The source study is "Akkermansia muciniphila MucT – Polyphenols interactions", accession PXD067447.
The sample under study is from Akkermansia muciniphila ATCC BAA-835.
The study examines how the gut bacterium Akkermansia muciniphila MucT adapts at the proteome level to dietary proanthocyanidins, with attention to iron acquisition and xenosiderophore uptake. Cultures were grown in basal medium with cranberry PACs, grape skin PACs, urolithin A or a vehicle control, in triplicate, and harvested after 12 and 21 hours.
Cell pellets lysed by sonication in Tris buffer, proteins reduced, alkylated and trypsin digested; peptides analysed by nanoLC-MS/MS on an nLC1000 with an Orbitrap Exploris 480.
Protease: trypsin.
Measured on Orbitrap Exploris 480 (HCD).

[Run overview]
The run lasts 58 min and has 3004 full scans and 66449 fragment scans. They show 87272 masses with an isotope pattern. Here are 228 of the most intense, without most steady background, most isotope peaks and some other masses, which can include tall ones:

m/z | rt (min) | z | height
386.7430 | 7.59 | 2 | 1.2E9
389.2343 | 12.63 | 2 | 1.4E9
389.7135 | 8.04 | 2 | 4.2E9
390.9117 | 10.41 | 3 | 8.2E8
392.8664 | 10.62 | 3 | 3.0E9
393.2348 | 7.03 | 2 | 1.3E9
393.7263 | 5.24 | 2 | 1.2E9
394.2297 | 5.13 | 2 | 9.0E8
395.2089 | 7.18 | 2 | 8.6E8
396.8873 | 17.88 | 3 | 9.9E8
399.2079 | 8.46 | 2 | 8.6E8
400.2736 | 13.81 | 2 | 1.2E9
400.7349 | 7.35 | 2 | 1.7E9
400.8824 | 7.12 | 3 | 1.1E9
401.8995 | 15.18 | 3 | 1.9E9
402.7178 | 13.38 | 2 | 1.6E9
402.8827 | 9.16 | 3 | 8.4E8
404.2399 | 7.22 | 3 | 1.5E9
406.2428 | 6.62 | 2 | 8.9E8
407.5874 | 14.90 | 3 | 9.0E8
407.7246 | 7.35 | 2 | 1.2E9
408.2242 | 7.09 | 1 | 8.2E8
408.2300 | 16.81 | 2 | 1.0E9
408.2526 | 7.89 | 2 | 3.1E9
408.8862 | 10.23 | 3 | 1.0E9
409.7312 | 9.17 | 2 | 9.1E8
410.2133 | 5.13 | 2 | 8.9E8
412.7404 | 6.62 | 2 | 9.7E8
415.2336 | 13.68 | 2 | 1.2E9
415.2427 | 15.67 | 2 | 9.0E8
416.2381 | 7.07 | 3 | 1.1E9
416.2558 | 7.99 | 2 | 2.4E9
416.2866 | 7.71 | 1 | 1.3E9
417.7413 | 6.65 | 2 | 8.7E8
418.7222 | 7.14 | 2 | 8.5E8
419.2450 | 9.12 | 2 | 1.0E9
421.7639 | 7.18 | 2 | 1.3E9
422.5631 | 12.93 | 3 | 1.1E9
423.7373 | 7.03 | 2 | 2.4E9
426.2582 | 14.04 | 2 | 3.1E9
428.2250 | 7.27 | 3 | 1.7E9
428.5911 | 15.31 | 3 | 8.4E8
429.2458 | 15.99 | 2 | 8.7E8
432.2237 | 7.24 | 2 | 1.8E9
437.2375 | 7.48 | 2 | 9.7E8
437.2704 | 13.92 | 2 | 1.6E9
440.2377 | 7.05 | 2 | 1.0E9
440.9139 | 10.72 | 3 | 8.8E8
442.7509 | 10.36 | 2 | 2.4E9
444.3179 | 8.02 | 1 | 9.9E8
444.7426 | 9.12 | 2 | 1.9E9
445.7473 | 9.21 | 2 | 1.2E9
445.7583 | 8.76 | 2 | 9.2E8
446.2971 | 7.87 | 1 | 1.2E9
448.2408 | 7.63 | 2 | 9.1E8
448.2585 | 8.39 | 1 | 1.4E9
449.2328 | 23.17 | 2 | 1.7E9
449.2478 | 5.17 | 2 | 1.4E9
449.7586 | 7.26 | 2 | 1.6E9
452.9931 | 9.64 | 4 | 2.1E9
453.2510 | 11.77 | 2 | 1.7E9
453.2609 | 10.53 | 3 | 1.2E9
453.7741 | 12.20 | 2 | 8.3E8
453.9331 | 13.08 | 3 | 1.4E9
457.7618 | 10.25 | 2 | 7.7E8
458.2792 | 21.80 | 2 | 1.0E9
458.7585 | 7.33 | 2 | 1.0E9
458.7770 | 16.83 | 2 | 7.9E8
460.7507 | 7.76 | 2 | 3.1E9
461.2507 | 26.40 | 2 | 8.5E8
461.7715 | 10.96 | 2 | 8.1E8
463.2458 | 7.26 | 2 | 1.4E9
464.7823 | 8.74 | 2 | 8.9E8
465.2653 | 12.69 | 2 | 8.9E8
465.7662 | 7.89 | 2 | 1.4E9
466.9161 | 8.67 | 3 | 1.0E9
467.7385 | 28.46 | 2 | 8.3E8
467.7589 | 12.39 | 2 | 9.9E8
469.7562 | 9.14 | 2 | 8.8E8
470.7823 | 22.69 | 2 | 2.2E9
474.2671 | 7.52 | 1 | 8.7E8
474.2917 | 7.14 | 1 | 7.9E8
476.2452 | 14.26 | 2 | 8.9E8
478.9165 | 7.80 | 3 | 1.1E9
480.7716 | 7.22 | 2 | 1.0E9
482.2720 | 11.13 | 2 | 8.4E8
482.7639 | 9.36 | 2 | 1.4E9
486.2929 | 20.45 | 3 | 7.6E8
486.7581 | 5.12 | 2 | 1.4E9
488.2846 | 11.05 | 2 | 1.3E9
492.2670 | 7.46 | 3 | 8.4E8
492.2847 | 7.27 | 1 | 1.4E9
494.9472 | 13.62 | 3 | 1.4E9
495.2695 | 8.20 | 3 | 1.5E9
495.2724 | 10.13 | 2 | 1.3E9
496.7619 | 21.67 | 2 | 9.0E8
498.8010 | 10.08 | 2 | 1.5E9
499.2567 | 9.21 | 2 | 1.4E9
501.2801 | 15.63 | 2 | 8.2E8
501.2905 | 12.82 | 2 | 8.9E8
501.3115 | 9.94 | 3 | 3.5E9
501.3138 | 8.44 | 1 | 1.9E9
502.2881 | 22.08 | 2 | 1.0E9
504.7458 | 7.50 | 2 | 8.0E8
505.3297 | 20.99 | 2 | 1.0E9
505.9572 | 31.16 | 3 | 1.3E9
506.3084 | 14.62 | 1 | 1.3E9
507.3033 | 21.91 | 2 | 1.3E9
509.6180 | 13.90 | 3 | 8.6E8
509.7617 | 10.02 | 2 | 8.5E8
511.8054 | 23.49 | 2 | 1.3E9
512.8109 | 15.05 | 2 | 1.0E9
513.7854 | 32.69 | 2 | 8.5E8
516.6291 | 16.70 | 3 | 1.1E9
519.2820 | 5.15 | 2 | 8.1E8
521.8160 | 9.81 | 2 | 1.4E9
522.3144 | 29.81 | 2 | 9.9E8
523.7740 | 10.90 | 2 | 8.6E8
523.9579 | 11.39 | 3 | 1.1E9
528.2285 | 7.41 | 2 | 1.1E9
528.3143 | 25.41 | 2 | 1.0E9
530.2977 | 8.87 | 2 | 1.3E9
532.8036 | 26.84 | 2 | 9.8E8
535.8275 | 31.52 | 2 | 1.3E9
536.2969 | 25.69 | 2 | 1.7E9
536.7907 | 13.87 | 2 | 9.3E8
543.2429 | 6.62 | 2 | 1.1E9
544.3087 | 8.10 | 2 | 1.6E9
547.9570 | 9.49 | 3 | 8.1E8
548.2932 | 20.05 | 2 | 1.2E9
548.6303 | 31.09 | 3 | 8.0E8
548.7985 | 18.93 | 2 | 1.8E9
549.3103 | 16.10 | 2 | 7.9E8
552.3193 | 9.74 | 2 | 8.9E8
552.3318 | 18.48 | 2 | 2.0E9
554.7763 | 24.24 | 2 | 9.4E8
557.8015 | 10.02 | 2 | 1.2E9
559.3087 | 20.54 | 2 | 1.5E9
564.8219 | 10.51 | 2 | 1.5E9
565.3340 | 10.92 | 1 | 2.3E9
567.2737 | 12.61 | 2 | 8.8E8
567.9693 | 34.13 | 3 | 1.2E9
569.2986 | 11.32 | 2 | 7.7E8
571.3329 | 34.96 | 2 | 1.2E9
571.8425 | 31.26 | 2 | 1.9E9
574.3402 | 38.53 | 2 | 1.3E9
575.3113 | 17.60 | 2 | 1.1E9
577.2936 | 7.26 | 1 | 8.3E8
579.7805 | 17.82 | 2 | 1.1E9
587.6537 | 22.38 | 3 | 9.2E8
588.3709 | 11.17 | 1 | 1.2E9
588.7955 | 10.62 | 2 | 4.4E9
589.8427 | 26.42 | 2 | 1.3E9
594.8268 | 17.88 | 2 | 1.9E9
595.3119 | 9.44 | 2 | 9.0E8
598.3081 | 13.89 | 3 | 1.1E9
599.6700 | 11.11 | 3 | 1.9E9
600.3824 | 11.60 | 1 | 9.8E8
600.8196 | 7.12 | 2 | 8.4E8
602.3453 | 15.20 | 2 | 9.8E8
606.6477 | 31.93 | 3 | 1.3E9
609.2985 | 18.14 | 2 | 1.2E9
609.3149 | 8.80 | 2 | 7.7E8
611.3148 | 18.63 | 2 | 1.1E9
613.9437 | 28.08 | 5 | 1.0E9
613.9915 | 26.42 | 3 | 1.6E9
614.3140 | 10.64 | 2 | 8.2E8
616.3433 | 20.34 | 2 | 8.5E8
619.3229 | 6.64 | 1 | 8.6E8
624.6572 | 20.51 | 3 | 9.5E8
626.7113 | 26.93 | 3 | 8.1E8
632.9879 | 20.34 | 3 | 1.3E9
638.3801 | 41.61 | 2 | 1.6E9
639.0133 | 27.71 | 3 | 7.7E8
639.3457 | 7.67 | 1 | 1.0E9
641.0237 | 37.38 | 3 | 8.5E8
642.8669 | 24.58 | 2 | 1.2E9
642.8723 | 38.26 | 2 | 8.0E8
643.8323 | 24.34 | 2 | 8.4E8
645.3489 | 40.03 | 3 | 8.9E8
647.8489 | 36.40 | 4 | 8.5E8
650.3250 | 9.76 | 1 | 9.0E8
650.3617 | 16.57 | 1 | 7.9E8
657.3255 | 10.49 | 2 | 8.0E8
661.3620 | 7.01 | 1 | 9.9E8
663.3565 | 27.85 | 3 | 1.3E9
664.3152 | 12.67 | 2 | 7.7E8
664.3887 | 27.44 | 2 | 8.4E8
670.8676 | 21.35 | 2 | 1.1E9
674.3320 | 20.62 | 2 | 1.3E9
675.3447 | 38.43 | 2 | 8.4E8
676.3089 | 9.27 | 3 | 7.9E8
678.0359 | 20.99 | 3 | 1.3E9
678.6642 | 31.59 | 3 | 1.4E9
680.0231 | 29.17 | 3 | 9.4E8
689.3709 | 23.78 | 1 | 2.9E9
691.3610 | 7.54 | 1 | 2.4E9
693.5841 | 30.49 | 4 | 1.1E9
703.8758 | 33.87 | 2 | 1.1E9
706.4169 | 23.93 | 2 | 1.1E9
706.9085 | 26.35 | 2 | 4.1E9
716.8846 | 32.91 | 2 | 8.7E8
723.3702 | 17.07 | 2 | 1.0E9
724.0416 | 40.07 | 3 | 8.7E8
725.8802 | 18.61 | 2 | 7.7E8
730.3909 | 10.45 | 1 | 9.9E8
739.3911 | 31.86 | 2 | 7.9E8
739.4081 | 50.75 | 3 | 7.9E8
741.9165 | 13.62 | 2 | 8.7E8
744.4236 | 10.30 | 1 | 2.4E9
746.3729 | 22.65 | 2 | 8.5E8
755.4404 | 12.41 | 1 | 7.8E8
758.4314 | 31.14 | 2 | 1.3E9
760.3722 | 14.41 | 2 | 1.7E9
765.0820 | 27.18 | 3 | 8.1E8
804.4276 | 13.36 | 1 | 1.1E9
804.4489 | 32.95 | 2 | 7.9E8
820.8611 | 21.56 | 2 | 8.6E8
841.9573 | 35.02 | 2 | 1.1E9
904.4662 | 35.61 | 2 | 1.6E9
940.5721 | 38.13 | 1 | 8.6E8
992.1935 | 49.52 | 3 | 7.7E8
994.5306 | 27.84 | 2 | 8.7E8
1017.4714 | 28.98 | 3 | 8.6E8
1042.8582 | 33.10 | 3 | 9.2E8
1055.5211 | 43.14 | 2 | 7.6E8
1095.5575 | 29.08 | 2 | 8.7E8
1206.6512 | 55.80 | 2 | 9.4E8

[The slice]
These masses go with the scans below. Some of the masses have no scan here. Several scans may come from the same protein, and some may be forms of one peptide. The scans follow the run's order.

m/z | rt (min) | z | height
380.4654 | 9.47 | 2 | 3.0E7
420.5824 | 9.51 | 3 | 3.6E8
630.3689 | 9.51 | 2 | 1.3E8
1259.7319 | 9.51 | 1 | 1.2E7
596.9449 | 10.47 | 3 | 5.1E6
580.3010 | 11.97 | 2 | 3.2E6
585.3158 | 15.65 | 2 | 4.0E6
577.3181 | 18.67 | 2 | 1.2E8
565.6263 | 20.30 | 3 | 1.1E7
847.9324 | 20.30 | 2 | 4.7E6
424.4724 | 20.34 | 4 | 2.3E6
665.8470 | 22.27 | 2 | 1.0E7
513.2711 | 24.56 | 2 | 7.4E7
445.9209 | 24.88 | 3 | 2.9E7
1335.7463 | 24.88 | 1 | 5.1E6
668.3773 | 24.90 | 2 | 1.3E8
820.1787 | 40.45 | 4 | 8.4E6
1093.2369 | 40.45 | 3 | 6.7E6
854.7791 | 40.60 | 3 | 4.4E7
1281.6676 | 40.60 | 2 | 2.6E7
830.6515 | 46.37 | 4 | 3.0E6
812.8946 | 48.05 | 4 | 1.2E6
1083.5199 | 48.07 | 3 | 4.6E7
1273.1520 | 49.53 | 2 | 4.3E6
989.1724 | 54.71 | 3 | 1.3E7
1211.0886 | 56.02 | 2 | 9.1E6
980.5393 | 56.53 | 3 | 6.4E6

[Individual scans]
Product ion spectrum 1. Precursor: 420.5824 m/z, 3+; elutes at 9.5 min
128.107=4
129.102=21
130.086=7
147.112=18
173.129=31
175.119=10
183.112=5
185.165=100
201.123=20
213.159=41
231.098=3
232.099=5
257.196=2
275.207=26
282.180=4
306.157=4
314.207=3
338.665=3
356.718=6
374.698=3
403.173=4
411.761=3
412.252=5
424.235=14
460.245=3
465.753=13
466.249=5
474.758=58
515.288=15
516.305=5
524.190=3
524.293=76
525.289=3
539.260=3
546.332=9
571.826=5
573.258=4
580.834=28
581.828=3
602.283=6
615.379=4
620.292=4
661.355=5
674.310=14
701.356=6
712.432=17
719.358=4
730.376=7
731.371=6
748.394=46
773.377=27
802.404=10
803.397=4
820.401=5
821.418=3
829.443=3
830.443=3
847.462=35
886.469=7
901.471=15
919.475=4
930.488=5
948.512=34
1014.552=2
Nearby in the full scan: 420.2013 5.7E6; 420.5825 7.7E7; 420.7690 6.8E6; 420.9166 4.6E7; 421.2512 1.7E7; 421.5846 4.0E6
Candidates: {"VLVTVSDRDKK": 0.99}
Protein: Carbamoyl phosphate synthase large chain (carB, B2UPH5)
Peak assignments:
y1-H2O	129.102
y1-NH3	130.086
y1	147.112
internal VT-CO	173.129
internal VT-H2O	183.112
a2	185.165
internal VT	201.123
b2	213.159
y2-H2O	257.196
y2	275.207
internal LVT	314.207
y6(2+)	374.698
y7(2+)	424.235
y8-H2O(2+)	465.753
y8-NH3(2+)	466.249
y8(2+)	474.758
y9-H2O(2+)	515.288
y9(2+)	524.293
y4	546.332
y10-H2O(2+)	571.826
y10(2+)	580.834
y6-H2O	730.376
y6-NH3	731.371
y6	748.394
y7-NH3	830.443
y7	847.462
y8	948.512

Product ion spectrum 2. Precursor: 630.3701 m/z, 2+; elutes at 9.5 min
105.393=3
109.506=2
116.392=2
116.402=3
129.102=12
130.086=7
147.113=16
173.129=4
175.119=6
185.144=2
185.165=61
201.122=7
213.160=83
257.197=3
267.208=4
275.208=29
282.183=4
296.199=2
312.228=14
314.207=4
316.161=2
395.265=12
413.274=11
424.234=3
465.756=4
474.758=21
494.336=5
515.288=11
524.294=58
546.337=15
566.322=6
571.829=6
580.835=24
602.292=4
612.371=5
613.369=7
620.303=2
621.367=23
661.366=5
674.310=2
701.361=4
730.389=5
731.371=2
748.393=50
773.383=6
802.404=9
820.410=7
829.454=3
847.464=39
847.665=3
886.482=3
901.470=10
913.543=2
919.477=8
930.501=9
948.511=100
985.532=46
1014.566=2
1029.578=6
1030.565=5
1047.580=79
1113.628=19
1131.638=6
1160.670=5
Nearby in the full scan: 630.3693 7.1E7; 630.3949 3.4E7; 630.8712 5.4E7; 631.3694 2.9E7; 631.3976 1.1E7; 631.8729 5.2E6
The same neutral mass as scan 1, in a different charge state and at about the same time. Recurring here: scan 1's y4, y6, y7, y7(2+), y8, y8(2+), y9(2+) and y10(2+).
Candidates: {"VLVTVSDRDKK": 0.99}
Protein: Carbamoyl phosphate synthase large chain (carB, B2UPH5)
Peak assignments:
y1-H2O	129.102
y1-NH3	130.086
y1	147.113
internal VT-CO	173.129
a2	185.165
internal VT	201.122
b2	213.160
y2-H2O	257.197
y2	275.208
internal LVT-H2O	296.199
b3	312.228
internal LVT	314.207
b4-H2O	395.265
b4	413.274
y7(2+)	424.234
y8-H2O(2+)	465.756
y8(2+)	474.758
b5-H2O	494.336
y9-H2O(2+)	515.288
y9(2+)	524.294
y4	546.337
y10-H2O(2+)	571.829
y10(2+)	580.835
p-H2O(2+)	621.367
y5	661.366
y6-H2O	730.389
y6-NH3	731.371
y6	748.393
y7-H2O	829.454
y7	847.464
y8-H2O	930.501
y8	948.511
b9	985.532
y9-H2O	1029.578
y9	1047.580
b10	1113.628
y10	1160.670

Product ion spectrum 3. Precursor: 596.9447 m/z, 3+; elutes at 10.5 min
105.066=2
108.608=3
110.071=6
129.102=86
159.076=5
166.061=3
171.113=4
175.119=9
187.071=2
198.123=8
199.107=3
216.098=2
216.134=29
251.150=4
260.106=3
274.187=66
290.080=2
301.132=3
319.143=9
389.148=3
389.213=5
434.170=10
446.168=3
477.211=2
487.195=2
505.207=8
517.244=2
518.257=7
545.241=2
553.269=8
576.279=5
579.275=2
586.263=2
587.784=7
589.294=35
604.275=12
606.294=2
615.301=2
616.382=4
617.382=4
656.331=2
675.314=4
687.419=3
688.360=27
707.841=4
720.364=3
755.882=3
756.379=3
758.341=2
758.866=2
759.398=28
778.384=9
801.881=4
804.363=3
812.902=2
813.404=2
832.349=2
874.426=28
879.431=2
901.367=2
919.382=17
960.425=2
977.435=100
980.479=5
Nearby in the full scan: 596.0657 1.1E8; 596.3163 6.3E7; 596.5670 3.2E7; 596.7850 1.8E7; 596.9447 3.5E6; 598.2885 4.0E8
Candidates: unknown
Seems to contain ions of: SKCDAVAEDVR/2 at m/z 596.79, with y1 175.119, b2 216.134, y2 274.187, b3 319.143, y3 389.213, b4 434.170, b5 505.207, y4 518.257, y5 589.294, b6 604.275, b7 675.314, y6 688.360, y7 759.398, y8 874.426, b9 919.382, y9 977.435

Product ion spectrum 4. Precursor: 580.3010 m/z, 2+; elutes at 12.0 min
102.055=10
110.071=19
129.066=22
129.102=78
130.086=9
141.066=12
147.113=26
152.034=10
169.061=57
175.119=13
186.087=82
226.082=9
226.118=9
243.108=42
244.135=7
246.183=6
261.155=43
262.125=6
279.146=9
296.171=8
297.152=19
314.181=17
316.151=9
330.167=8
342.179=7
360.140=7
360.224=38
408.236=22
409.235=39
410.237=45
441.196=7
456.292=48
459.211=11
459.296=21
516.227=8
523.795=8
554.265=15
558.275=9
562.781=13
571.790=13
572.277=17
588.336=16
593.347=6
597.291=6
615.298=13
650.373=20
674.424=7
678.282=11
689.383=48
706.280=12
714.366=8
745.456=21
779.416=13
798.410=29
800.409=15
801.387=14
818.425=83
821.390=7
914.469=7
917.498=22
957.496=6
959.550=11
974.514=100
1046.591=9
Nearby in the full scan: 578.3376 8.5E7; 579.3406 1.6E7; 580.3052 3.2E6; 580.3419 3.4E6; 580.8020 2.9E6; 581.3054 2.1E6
Candidates: {"GQGVETEVVNK": 0.99}
Protein: Carbamoyl phosphate synthase large chain (carB, B2UPH5)
Peak assignments:
imm(E)	102.055
y1-H2O	129.102
y1-NH3	130.086
y1	147.113
b2-NH3	169.061
b2	186.087
b3-NH3	226.082
b3	243.108
y2	261.155
a4	314.181
internal VET	330.167
b4	342.179
internal ETE	360.140
y3	360.224
internal VETE	459.211
y4	459.296
p-NH3(2+)	571.790
y5	588.336
y6	689.383
y7-H2O	800.409
y7	818.425
y8	917.498
y9-NH3	957.496
y9	974.514

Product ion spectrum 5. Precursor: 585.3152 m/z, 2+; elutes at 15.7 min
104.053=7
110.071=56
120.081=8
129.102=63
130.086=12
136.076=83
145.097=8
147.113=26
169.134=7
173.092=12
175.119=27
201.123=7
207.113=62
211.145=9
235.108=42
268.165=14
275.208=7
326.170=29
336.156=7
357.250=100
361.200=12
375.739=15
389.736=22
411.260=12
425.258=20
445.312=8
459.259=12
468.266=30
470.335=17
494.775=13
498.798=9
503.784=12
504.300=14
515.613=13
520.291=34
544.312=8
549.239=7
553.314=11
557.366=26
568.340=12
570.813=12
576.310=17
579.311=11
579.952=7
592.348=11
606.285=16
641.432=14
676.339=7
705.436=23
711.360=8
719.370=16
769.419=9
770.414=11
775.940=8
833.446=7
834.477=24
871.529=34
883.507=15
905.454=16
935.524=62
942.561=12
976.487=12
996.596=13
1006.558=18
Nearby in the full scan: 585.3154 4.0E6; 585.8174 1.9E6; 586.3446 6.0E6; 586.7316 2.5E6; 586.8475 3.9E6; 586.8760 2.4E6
Candidates: {"YATEIM[Oxidation]LGKK": 0.99}
Protein: Carbamoyl phosphate synthase large chain (carB, B2UPH5)
Peak assignments:
imm(M)	104.053
y1-H2O	129.102
y1-NH3	130.086
imm(Y)	136.076
y1	147.113
a2	207.113
b2	235.108
y2	275.208
b3	336.156
y4	445.312
y8-H2O(2+)	459.259
y8(2+)	468.266
y9-H2O(2+)	494.775
y9(2+)	503.784
p-CH4SO(2+)	553.314
p-H2O(2+)	576.310
y5	592.348
y6-CH4SO	641.432
y6	705.436
y7	834.477
y8-CH4SO	871.529
y8	935.524
y9-CH4SO	942.561
y9	1006.558

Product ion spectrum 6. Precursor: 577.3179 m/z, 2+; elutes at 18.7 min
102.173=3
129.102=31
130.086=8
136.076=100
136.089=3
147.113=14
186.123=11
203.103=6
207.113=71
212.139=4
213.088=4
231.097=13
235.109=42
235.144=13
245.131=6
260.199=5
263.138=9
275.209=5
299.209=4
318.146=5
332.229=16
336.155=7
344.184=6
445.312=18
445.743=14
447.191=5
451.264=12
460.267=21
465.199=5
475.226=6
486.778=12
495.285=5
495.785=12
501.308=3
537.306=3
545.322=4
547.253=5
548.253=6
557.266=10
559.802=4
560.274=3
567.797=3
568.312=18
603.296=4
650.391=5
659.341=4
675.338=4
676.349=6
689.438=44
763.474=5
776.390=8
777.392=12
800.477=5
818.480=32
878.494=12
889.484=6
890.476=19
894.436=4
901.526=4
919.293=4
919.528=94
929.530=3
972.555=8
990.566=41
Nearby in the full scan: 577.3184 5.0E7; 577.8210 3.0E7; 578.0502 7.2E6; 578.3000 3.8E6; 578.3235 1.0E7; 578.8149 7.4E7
Relative to scan 5, this peptide measures about 15.99 Da lighter. Shared peaks include scan 5's b2, b3, y1, y2 and y4. Shifted by that mass, divided by the ion's charge: scan 5's y6 to 689.438, y7 to 818.480, y8 to 919.528, y8(2+) to 460.267, y9 to 990.566.
Candidates: {"YATEIMLGKK": 0.99}
Protein: Carbamoyl phosphate synthase large chain (carB, B2UPH5)
Peak assignments:
y1-H2O	129.102
y1-NH3	130.086
imm(Y)	136.076
y1	147.113
internal GK	186.123
internal TE-CO	203.103
a2	207.113
internal TE-H2O	213.088
internal TE	231.097
b2	235.109
internal IM	245.131
y2	275.209
internal LGK	299.209
b3-H2O	318.146
y3	332.229
b3	336.155
internal TEI	344.184
y4	445.312
b4-H2O	447.191
y8-H2O(2+)	451.264
y8(2+)	460.267
b4	465.199
y9-H2O(2+)	486.778
y9(2+)	495.785
b5-H2O	560.274
p-H2O(2+)	568.312
y6	689.438
y7-H2O	800.477
y7	818.480
y8	919.528
y9-H2O	972.555
y9	990.566

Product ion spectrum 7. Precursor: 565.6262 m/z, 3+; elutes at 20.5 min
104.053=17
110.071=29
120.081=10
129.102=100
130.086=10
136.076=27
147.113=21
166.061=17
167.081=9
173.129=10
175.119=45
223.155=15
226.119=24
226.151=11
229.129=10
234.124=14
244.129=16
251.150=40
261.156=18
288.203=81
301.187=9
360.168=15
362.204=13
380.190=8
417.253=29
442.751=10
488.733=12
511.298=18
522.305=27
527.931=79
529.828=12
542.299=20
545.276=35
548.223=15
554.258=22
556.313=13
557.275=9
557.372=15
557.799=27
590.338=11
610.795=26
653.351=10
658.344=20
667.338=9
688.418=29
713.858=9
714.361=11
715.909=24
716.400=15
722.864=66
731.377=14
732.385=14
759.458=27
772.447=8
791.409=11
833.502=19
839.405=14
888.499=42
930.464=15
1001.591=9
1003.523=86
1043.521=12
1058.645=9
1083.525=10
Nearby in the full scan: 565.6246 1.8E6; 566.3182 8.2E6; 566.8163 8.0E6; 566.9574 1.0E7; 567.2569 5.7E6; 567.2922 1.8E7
Candidates: {"LHEGRPNLGDMITNK": 0.99}
Protein: Carbamoyl phosphate synthase large chain (carB, B2UPH5)
Peak assignments:
imm(M)	104.053
imm(H)	110.071
y1-H2O	129.102
y1-NH3	130.086
y1	147.113
a2	223.155
y2-NH3	244.129
b2	251.150
y2	261.156
y3	362.204
b3	380.190
y14(3+)	527.931
b10(2+)	545.276
b11(2+)	610.795
y12(2+)	658.344
b12(2+)	667.338
y13-H2O(2+)	713.858
y13-H2O(2+)+i	714.361
y13(2+)	722.864
Probable co-eluting peptide: KDEAMAVLVR/2 at m/z 566.31, with y1 175.119, y6 688.418, y7 759.458, y8 888.499, y9 1003.523

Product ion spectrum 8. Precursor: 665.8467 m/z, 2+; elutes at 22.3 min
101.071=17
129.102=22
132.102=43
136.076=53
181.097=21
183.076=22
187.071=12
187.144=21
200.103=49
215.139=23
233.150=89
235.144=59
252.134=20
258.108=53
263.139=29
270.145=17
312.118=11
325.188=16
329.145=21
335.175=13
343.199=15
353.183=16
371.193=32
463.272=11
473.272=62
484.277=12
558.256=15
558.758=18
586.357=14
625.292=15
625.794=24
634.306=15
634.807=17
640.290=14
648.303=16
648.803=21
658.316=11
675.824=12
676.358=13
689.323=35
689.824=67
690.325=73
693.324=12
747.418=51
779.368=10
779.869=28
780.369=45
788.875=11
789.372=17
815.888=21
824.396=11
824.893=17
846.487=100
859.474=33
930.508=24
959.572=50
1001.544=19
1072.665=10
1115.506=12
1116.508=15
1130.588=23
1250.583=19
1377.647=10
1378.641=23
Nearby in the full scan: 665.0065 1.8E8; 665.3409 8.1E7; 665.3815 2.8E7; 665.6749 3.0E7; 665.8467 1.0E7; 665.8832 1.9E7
Candidates: {"AQEAAGCILPTAGK with an M+1 precursor": 0.90}
Protein: Carbamoyl phosphate synthase large chain (carB, B2UPH5)
Peak assignments:
imm(Q)	101.071
y1-H2O	129.102
b2-NH3	183.076
b2	200.103
b3-NH3	312.118
b3	329.145
y5	473.272
y6	586.357
y9	859.474
y10	930.508
y11	1001.544
y12	1130.588

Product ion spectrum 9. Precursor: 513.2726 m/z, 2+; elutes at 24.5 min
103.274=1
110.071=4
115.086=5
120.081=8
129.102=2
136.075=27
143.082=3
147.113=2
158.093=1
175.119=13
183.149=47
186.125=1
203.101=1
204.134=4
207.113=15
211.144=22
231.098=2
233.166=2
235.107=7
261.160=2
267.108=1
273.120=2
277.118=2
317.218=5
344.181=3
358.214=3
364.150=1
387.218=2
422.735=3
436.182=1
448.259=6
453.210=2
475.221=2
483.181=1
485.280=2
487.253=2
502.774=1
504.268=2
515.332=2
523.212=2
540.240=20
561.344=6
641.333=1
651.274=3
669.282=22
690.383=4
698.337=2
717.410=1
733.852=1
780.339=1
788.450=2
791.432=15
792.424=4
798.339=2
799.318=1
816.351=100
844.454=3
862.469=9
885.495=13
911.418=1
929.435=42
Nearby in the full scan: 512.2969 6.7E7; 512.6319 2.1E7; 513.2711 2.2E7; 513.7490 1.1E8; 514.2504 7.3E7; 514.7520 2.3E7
Against scan 6, this peptide measures about 128.09 Da lighter. Shared peaks include scan 6's b2 and y1. Shifted by that mass: scan 6's y3 to 204.134 (y2 here), y4 to 317.218 (y3 here), y6 to 561.344 (y5 here), y7 to 690.383 (y6 here), y8 to 791.432 (y7 here).
Candidates: {"YATEIMLGK": 0.99}
Protein: Carbamoyl phosphate synthase large chain (carB, B2UPH5)
Peak assignments:
y1-H2O	129.102
imm(Y)	136.075
y1	147.113
y2-H2O	186.125
y2	204.134
a2	207.113
b2	235.107
y3	317.218
internal TEI	344.181
y7-H2O(2+)	387.218
y8-H2O(2+)	422.735
y4	448.259
internal TEIM	475.221
p-H2O(2+)	504.268
y5	561.344
y6	690.383
y7	791.432
y8-H2O	844.454
y8	862.469
Probable co-eluting peptide: PLFESYDR/2 at m/z 513.75, with y1 175.119, b2 211.144, b3 358.214, y3 453.210, b4 487.253, y4 540.240, y5 669.282, y6 816.351, y7 929.435

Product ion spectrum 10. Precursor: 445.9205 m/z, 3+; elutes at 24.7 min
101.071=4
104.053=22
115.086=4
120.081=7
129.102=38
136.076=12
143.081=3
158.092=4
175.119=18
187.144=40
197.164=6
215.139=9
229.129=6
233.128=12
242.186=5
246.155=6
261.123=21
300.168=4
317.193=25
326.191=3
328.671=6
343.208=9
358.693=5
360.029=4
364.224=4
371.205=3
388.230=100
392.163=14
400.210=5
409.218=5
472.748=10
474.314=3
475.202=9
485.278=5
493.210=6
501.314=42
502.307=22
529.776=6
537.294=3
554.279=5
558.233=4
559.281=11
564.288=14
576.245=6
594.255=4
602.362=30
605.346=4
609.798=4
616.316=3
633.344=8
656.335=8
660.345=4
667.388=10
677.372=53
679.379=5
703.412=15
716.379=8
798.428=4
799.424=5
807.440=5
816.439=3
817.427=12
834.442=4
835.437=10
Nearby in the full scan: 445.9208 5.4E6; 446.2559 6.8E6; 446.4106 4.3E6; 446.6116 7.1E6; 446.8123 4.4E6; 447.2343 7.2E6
Candidates: {"KIPYMTTIAAAR": 0.99}
Protein: Carbamoyl phosphate synthase large chain (carB, B2UPH5)
Peak assignments:
imm(M)	104.053
internal AA-CO	115.086
imm(Y)	136.076
internal AA	143.081
y1-NH3	158.092
y1	175.119
internal TI-CO	187.144
internal TI	215.139
y2-NH3	229.129
internal PY-CO	233.128
b2	242.186
y2	246.155
internal PY	261.123
y3-NH3	300.168
y3	317.193
b6-H2O(2+)	358.693
y4-NH3	371.205
y4	388.230
internal PYM	392.163
b7-H2O(2+)	409.218
b4-NH3	485.278
internal PYMT	493.210
y5	501.314
b4	502.307
b10-NH3(2+)	537.294
internal PYMTT	594.255
y6	602.362
a5	605.346
b5-NH3	616.316
b5	633.344
y7	703.412
b6-H2O	716.379
a7	807.440
y8-H2O	816.439
b7-H2O	817.427
y8	834.442
b7	835.437

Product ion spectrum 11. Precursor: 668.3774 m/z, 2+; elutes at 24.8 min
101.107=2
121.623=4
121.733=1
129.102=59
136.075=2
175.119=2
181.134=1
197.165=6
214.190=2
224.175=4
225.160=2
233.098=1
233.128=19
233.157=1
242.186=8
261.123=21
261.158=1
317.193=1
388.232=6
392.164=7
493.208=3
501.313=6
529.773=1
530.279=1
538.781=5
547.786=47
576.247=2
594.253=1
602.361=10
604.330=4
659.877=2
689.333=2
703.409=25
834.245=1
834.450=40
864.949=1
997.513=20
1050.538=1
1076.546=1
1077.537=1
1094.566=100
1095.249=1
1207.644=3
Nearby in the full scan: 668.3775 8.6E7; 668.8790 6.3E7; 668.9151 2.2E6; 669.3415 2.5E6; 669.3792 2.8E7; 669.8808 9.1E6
The same neutral mass as scan 10, in a different charge state and at about the same time. The peaks in common include that scan's b2, y1, y3, y4, y5, y6, y7 and y8.
Candidates: {"KIPYMTTIAAAR": 0.99}
Protein: Carbamoyl phosphate synthase large chain (carB, B2UPH5)
Peak assignments:
a1	101.107
imm(Y)	136.075
y1	175.119
a2	214.190
b2-H2O	224.175
b2-NH3	225.160
internal PY-CO	233.128
b2	242.186
internal PY	261.123
y3	317.193
y4	388.232
internal PYM	392.164
internal PYMT	493.208
y5	501.313
y10-H2O(2+)	538.781
y10(2+)	547.786
y6	602.361
y11(2+)	604.330
y7	703.409
y8	834.450
y9	997.513
y10-H2O	1076.546
y10-NH3	1077.537
y10	1094.566
y11	1207.644

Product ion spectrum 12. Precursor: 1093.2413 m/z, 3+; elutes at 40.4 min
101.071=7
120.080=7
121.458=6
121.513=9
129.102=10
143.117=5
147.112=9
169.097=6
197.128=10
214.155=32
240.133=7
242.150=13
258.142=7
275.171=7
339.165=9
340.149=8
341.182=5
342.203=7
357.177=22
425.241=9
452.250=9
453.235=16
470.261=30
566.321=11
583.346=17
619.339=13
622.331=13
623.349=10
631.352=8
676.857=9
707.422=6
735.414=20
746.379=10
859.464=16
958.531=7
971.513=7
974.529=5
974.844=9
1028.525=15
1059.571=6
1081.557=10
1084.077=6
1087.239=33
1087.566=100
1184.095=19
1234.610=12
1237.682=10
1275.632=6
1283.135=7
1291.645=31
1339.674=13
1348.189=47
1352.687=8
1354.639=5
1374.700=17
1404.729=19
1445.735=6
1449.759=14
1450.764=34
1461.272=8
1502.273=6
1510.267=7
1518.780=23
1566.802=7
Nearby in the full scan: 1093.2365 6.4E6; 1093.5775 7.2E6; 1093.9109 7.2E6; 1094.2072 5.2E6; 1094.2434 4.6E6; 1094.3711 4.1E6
Candidates: {"QIDLIINTPVDRTSMIDDSFIRMQSIQK": 0.90}
Protein: Carbamoyl phosphate synthase large chain (carB, B2UPH5)
Peak assignments:
a1	101.071
imm(F)	120.080
y1-H2O	129.102
y1	147.112
internal PV	197.128
a2	214.155
b2	242.150
y2-NH3	258.142
y2	275.171
b3-H2O	339.165
b3-NH3	340.149
internal IDL	342.203
b3	357.177
b4-H2O	452.250
b4-NH3	453.235
b4	470.261
b5-NH3	566.321
b5	583.346
y10(2+)	619.339
y11(2+)	676.857
y17(2+)	1028.525
p-H2O(3+)	1087.239
p-NH3(3+)	1087.566
y20(2+)	1184.095
y21(2+)	1234.610
y10	1237.682
y22-NH3(2+)	1283.135
y22(2+)	1291.645
y23-NH3(2+)	1339.674
y23(2+)	1348.189
y11	1352.687
y24(2+)	1404.729
b25(2+)	1445.735
y25(2+)	1461.272
b26(2+)	1502.273
y26-NH3(2+)	1510.267
y26(2+)	1518.780
y27-NH3(2+)	1566.802
Probable co-eluting peptide: ILNSGHLPSALEITDSFTLR/2 at m/z 1092.59, with b6 622.331, y5 623.349, b7 735.414, y9 1081.557, y13 1449.759

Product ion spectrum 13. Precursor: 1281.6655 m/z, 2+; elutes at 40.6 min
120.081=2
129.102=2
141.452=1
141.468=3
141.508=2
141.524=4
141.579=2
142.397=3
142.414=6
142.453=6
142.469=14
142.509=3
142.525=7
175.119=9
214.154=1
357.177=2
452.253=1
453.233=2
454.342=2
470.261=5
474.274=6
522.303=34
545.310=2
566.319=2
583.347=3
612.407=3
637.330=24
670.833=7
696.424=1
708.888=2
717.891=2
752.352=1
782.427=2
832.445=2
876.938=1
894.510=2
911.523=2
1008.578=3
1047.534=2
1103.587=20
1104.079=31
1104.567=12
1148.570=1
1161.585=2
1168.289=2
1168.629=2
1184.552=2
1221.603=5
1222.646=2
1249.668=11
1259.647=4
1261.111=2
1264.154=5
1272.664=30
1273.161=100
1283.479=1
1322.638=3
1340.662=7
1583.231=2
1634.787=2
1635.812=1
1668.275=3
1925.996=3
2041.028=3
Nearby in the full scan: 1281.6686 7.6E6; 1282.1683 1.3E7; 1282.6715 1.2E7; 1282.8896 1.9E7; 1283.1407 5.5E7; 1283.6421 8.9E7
Relative to scan 12, the neutral mass is about 715.39 Da lighter. The peaks in common include scan 12's b3, b4 and b5. Moved by the same mass, divided by the ion's charge: scan 12's y10 to 522.303 (y4 here), y17(2+) to 670.833 (y11(2+) here), y25(2+) to 1103.587 (y19(2+) here).
Candidates: {"QIDLIINTPVDRTSMIDDSFIR": 0.99}
Protein: Carbamoyl phosphate synthase large chain (carB, B2UPH5)
Peak assignments:
imm(F)	120.081
y1	175.119
a2	214.154
b3	357.177
b4-H2O	452.253
b4-NH3	453.233
b4	470.261
y4	522.303
b5-NH3	566.319
b5	583.347
y5	637.330
y11(2+)	670.833
b6	696.424
y6	752.352
y15(2+)	876.938
b8	911.523
b9	1008.578
y19(2+)	1103.587
y10	1184.552
p-H2O(2+)	1272.664
p-NH3(2+)	1273.161
y11-H2O	1322.638
y11	1340.662
y14-NH3	1634.787
b17	1925.996
b18	2041.028

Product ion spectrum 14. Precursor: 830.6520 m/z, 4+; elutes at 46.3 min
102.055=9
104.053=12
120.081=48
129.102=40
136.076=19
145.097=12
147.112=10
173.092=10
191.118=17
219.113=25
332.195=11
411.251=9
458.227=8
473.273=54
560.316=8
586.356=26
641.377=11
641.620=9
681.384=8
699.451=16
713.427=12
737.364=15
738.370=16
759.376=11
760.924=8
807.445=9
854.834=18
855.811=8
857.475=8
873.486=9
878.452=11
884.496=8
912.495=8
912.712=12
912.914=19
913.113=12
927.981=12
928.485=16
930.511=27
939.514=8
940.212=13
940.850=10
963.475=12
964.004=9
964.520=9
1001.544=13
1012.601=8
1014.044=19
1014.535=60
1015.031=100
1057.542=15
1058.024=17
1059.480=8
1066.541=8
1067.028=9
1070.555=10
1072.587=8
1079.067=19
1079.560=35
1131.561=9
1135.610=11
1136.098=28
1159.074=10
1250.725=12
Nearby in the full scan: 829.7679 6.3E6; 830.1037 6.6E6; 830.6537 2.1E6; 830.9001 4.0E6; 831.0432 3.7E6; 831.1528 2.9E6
Candidates: {"ATGEVMGIADNFGMAYYKAQEAAGC[Propionamide]ILPTAGK": 0.40}
Protein: Carbamoyl phosphate synthase large chain (carB, B2UPH5), if the peptide is right
Peak assignments:
imm(E)	102.055
imm(M)	104.053
imm(F)	120.081
y1-H2O	129.102
imm(Y)	136.076
a2	145.097
y1	147.112
b2	173.092
b5	458.227
y5	473.273
y6	586.356
y7	699.451
b8	759.376
y8	873.486
y9-H2O	912.495
y17(2+)	927.981
y17(2+)+i	928.485
y9	930.511
y10	1001.544
y20(2+)	1057.542
b11	1059.480
y11	1072.587

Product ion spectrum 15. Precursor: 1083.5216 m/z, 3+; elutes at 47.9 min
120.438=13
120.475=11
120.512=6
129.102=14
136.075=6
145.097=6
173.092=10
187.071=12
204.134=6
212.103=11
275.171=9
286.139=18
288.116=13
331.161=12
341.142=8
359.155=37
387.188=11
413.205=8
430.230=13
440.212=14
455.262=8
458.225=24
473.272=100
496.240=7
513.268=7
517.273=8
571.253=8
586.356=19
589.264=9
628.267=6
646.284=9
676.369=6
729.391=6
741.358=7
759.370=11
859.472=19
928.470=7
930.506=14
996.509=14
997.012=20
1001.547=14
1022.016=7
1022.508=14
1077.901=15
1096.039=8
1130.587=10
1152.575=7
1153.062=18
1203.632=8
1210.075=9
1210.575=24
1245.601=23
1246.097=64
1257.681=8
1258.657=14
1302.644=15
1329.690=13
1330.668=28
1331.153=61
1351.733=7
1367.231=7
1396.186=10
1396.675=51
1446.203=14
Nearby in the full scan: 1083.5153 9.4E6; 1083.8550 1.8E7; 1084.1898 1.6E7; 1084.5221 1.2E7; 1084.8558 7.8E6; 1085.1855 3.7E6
Candidates: {"ATGEVMGIADNFGMAYYKAQEAAGCILPTAGK": 0.99}
Protein: Carbamoyl phosphate synthase large chain (carB, B2UPH5)
Peak assignments:
y1-H2O	129.102
imm(Y)	136.075
a2	145.097
b2	173.092
internal GE	187.071
y2	204.134
b3-H2O	212.103
y3	275.171
internal GEV	286.139
a4	331.161
b4-H2O	341.142
b4	359.155
internal TGEV	387.188
a5	430.230
b5-H2O	440.212
y5-H2O	455.262
b5	458.225
y5	473.272
b6-H2O	571.253
y6	586.356
b6	589.264
b7-H2O	628.267
b7	646.284
y15(2+)	729.391
b8-H2O	741.358
b8	759.370
y9	859.472
y10	930.506
y11	1001.547
y20(2+)	1022.016
y12	1130.587
y22(2+)	1152.575
y23(2+)	1210.075
y23(2+)+i	1210.575
y24(2+)	1245.601
y24(2+)+i	1246.097
y13	1258.657
y14	1329.690
y27(2+)	1396.186

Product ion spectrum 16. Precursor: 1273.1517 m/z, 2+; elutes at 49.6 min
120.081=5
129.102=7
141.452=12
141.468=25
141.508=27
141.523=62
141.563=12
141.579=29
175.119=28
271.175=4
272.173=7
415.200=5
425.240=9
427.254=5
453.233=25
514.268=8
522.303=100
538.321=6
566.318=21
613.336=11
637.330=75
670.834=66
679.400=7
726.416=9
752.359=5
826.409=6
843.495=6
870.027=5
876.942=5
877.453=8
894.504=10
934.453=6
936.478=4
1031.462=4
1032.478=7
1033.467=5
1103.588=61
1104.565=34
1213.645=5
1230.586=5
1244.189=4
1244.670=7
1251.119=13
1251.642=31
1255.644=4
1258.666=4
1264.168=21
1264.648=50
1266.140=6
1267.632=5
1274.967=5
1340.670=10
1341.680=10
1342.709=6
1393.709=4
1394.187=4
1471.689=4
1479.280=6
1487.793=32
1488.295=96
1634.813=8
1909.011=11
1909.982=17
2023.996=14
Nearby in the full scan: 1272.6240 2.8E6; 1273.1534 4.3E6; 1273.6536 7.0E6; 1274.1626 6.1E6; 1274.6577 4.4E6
Against scan 13, the neutral mass is about 17.03 Da lighter. Recurring here: scan 13's y1, y4, y5, y6, y11, y11(2+), y15(2+) and y19(2+). Moved by the same mass: that scan's b4 to 453.233, b5 to 566.318, b6 to 679.400, b8 to 894.504, b18 to 2023.996.
Candidates: {"[Gln->pyro-Glu]-QIDLIINTPVDRTSMIDDSFIR": 0.99}
Protein: Carbamoyl phosphate synthase large chain (carB, B2UPH5)
Peak assignments:
imm(F)	120.081
y1	175.119
y2-NH3	271.175
a4	425.240
b4	453.233
y4	522.303
a5	538.321
b5	566.318
y5	637.330
y11(2+)	670.834
b6	679.400
y6	752.359
y14(2+)	826.409
y15(2+)	876.942
b8	894.504
y19(2+)	1103.588
p-NH3(2+)	1264.648
y11	1340.670
y11+i	1341.680
b18	2023.996

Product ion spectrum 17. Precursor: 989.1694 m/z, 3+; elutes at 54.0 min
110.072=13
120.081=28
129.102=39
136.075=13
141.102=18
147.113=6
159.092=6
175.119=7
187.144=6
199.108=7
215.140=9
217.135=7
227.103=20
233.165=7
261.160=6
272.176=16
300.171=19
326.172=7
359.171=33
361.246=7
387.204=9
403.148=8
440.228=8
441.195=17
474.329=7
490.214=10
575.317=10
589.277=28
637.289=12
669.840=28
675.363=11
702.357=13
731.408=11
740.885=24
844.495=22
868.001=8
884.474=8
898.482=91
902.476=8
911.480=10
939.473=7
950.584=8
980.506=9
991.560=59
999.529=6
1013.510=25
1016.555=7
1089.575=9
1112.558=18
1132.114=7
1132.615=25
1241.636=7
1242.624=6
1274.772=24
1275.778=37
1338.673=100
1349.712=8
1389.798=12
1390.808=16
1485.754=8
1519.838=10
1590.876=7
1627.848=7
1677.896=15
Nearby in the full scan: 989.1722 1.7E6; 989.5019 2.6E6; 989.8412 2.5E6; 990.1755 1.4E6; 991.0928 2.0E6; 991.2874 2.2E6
Candidates: {"FIGVKEAVFPFNMFPEVDPVLGPEMR": 0.99}
Protein: Carbamoyl phosphate synthase large chain (carB, B2UPH5)
Peak assignments:
imm(F)	120.081
y1	175.119
internal PE-CO	199.108
internal PE	227.103
a2	233.165
b2	261.160
b3-H2O	300.171
internal PEV	326.172
internal PFN	359.171
internal PEVD	441.195
internal PFNM	490.214
y5	589.277
y12(2+)	669.840
b12(2+)	675.363
y6	702.357
b13(2+)	740.885
b8	844.495
y8	898.482
b9	991.560
y9	1013.510
y12	1338.673
b12	1349.712
y13	1485.754
b14	1627.848
Probable co-eluting peptide: LWSAEDPNLYTLVLTLK/2 at m/z 988.54, with y1 147.113, y3 361.246, b3 387.204, y4 474.329, y11 1274.772, y12 1389.798

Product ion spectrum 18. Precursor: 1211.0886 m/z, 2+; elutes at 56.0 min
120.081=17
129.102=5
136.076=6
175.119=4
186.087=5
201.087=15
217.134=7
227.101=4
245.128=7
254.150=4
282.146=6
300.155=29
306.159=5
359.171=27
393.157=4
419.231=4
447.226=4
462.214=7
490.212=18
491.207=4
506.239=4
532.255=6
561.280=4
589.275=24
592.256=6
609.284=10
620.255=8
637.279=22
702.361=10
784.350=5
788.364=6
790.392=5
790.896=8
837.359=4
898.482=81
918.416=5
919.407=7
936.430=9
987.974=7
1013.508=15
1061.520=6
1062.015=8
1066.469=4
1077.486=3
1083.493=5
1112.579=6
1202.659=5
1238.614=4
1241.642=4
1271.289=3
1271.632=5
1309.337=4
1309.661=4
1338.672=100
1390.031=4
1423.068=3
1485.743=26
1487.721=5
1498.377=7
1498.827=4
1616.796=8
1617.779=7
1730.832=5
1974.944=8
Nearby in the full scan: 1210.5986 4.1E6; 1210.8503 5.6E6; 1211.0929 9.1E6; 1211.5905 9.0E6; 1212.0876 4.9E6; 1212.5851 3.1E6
Relative to scan 17, this peptide measures about 544.32 Da lighter. The peaks in common include scan 17's y1, y5, y6, y8, y9, y12 and y13. Shifted by that mass: that scan's b9 to 447.226 (b4 here).
Candidates: {"EAVFPFNMFPEVDPVLGPEMR": 0.99}
Protein: Carbamoyl phosphate synthase large chain (carB, B2UPH5)
Peak assignments:
imm(F)	120.081
y1	175.119
b2	201.087
internal FP-CO	217.134
internal PE	227.101
internal FP	245.128
b3-H2O	282.146
b3	300.155
y2	306.159
internal PFN	359.171
internal FNM	393.157
a4	419.231
b4	447.226
internal PFNM	490.212
internal FPFN	506.239
y4	532.255
y5	589.275
internal PFNMF	637.279
y6	702.361
b7-NH3	788.364
y8	898.482
b8-H2O	918.416
b8-NH3	919.407
b8	936.430
y17(2+)	987.974
y9	1013.508
y18(2+)	1061.520
y18(2+)+i	1062.015
b9-NH3	1066.469
b9	1083.493
y10	1112.579
y12	1338.672
y13	1485.743
y14	1616.796
y15	1730.832
y17	1974.944

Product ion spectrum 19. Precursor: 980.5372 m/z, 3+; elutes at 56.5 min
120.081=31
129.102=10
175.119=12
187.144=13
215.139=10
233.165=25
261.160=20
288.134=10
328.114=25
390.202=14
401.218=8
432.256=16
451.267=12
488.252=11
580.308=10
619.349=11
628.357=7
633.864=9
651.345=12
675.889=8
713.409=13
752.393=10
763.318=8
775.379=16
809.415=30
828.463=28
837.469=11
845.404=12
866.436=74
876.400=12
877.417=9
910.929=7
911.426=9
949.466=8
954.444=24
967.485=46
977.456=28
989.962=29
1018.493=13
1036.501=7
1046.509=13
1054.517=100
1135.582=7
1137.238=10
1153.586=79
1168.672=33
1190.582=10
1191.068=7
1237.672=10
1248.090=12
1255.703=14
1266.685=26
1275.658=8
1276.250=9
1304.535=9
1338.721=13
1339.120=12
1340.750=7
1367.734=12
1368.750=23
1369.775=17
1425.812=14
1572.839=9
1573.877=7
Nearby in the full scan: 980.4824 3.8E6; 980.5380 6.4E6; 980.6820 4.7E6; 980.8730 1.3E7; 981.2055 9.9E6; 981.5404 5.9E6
Candidates: {"FIEPIARDLISLGFTIVSTGGTAEYLR": 0.99}
Protein: Carbamoyl phosphate synthase large chain (carB, B2UPH5)
Peak assignments:
imm(F)	120.081
y1	175.119
internal TI-CO	187.144
internal TI	215.139
a2	233.165
b2	261.160
b3	390.202
y3	451.267
y4	580.308
b11-H2O(2+)	619.349
b11(2+)	628.357
y5	651.345
b12-H2O(2+)	675.889
b13(2+)	713.409
y6	752.393
y7	809.415
b15-H2O(2+)	828.463
b15(2+)	837.469
y8	866.436
y9-H2O	949.466
y9	967.485
y10-H2O	1036.501
y10	1054.517
y11-H2O	1135.582
y11	1153.586
b10	1168.672
b11	1255.703
b13	1425.812

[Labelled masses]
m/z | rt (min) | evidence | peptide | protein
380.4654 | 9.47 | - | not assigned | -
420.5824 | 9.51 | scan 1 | VLVTVSDRDKK | carB
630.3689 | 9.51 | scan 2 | VLVTVSDRDKK | carB
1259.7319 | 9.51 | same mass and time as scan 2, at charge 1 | VLVTVSDRDKK | carB
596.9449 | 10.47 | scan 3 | not assigned | -
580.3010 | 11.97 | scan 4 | GQGVETEVVNK | carB
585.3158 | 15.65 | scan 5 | YATEIM[Oxidation]LGKK | carB
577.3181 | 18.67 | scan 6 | YATEIMLGKK | carB
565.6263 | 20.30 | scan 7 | LHEGRPNLGDMITNK | carB
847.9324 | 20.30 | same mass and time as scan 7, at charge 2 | LHEGRPNLGDMITNK | carB
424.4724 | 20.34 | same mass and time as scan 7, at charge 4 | LHEGRPNLGDMITNK | carB
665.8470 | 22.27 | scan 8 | AQEAAGCILPTAGK with an M+1 precursor | carB
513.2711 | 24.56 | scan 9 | YATEIMLGK | carB
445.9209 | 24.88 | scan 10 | KIPYMTTIAAAR | carB
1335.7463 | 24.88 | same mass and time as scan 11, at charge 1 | KIPYMTTIAAAR | carB
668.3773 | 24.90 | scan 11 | KIPYMTTIAAAR | carB
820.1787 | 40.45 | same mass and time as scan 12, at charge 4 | QIDLIINTPVDRTSMIDDSFIRMQSIQK | carB
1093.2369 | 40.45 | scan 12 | QIDLIINTPVDRTSMIDDSFIRMQSIQK | carB
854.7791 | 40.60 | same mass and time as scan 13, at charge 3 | QIDLIINTPVDRTSMIDDSFIR | carB
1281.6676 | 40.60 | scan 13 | QIDLIINTPVDRTSMIDDSFIR | carB
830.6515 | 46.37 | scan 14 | ATGEVMGIADNFGMAYYKAQEAAGC[Propionamide]ILPTAGK (only a guess) | carB, if the peptide is right
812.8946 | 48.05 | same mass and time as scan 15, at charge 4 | ATGEVMGIADNFGMAYYKAQEAAGCILPTAGK | carB
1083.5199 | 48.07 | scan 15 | ATGEVMGIADNFGMAYYKAQEAAGCILPTAGK | carB
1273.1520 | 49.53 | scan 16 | [Gln->pyro-Glu]-QIDLIINTPVDRTSMIDDSFIR | carB
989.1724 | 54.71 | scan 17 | FIGVKEAVFPFNMFPEVDPVLGPEMR | carB
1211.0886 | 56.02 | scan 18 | EAVFPFNMFPEVDPVLGPEMR | carB
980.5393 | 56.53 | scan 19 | FIEPIARDLISLGFTIVSTGGTAEYLR | carB

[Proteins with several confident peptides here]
- Scans 1, 2, 4, 5, 6, 7, 8, 9, 10, 11, 12, 13, 15, 16, 17, 18 and 19: 13 peptides of Carbamoyl phosphate synthase large chain (carB, B2UPH5). These scans cover residues 857-866 and 879-1040 of its 1064 residues. Scan 14 may belong here too.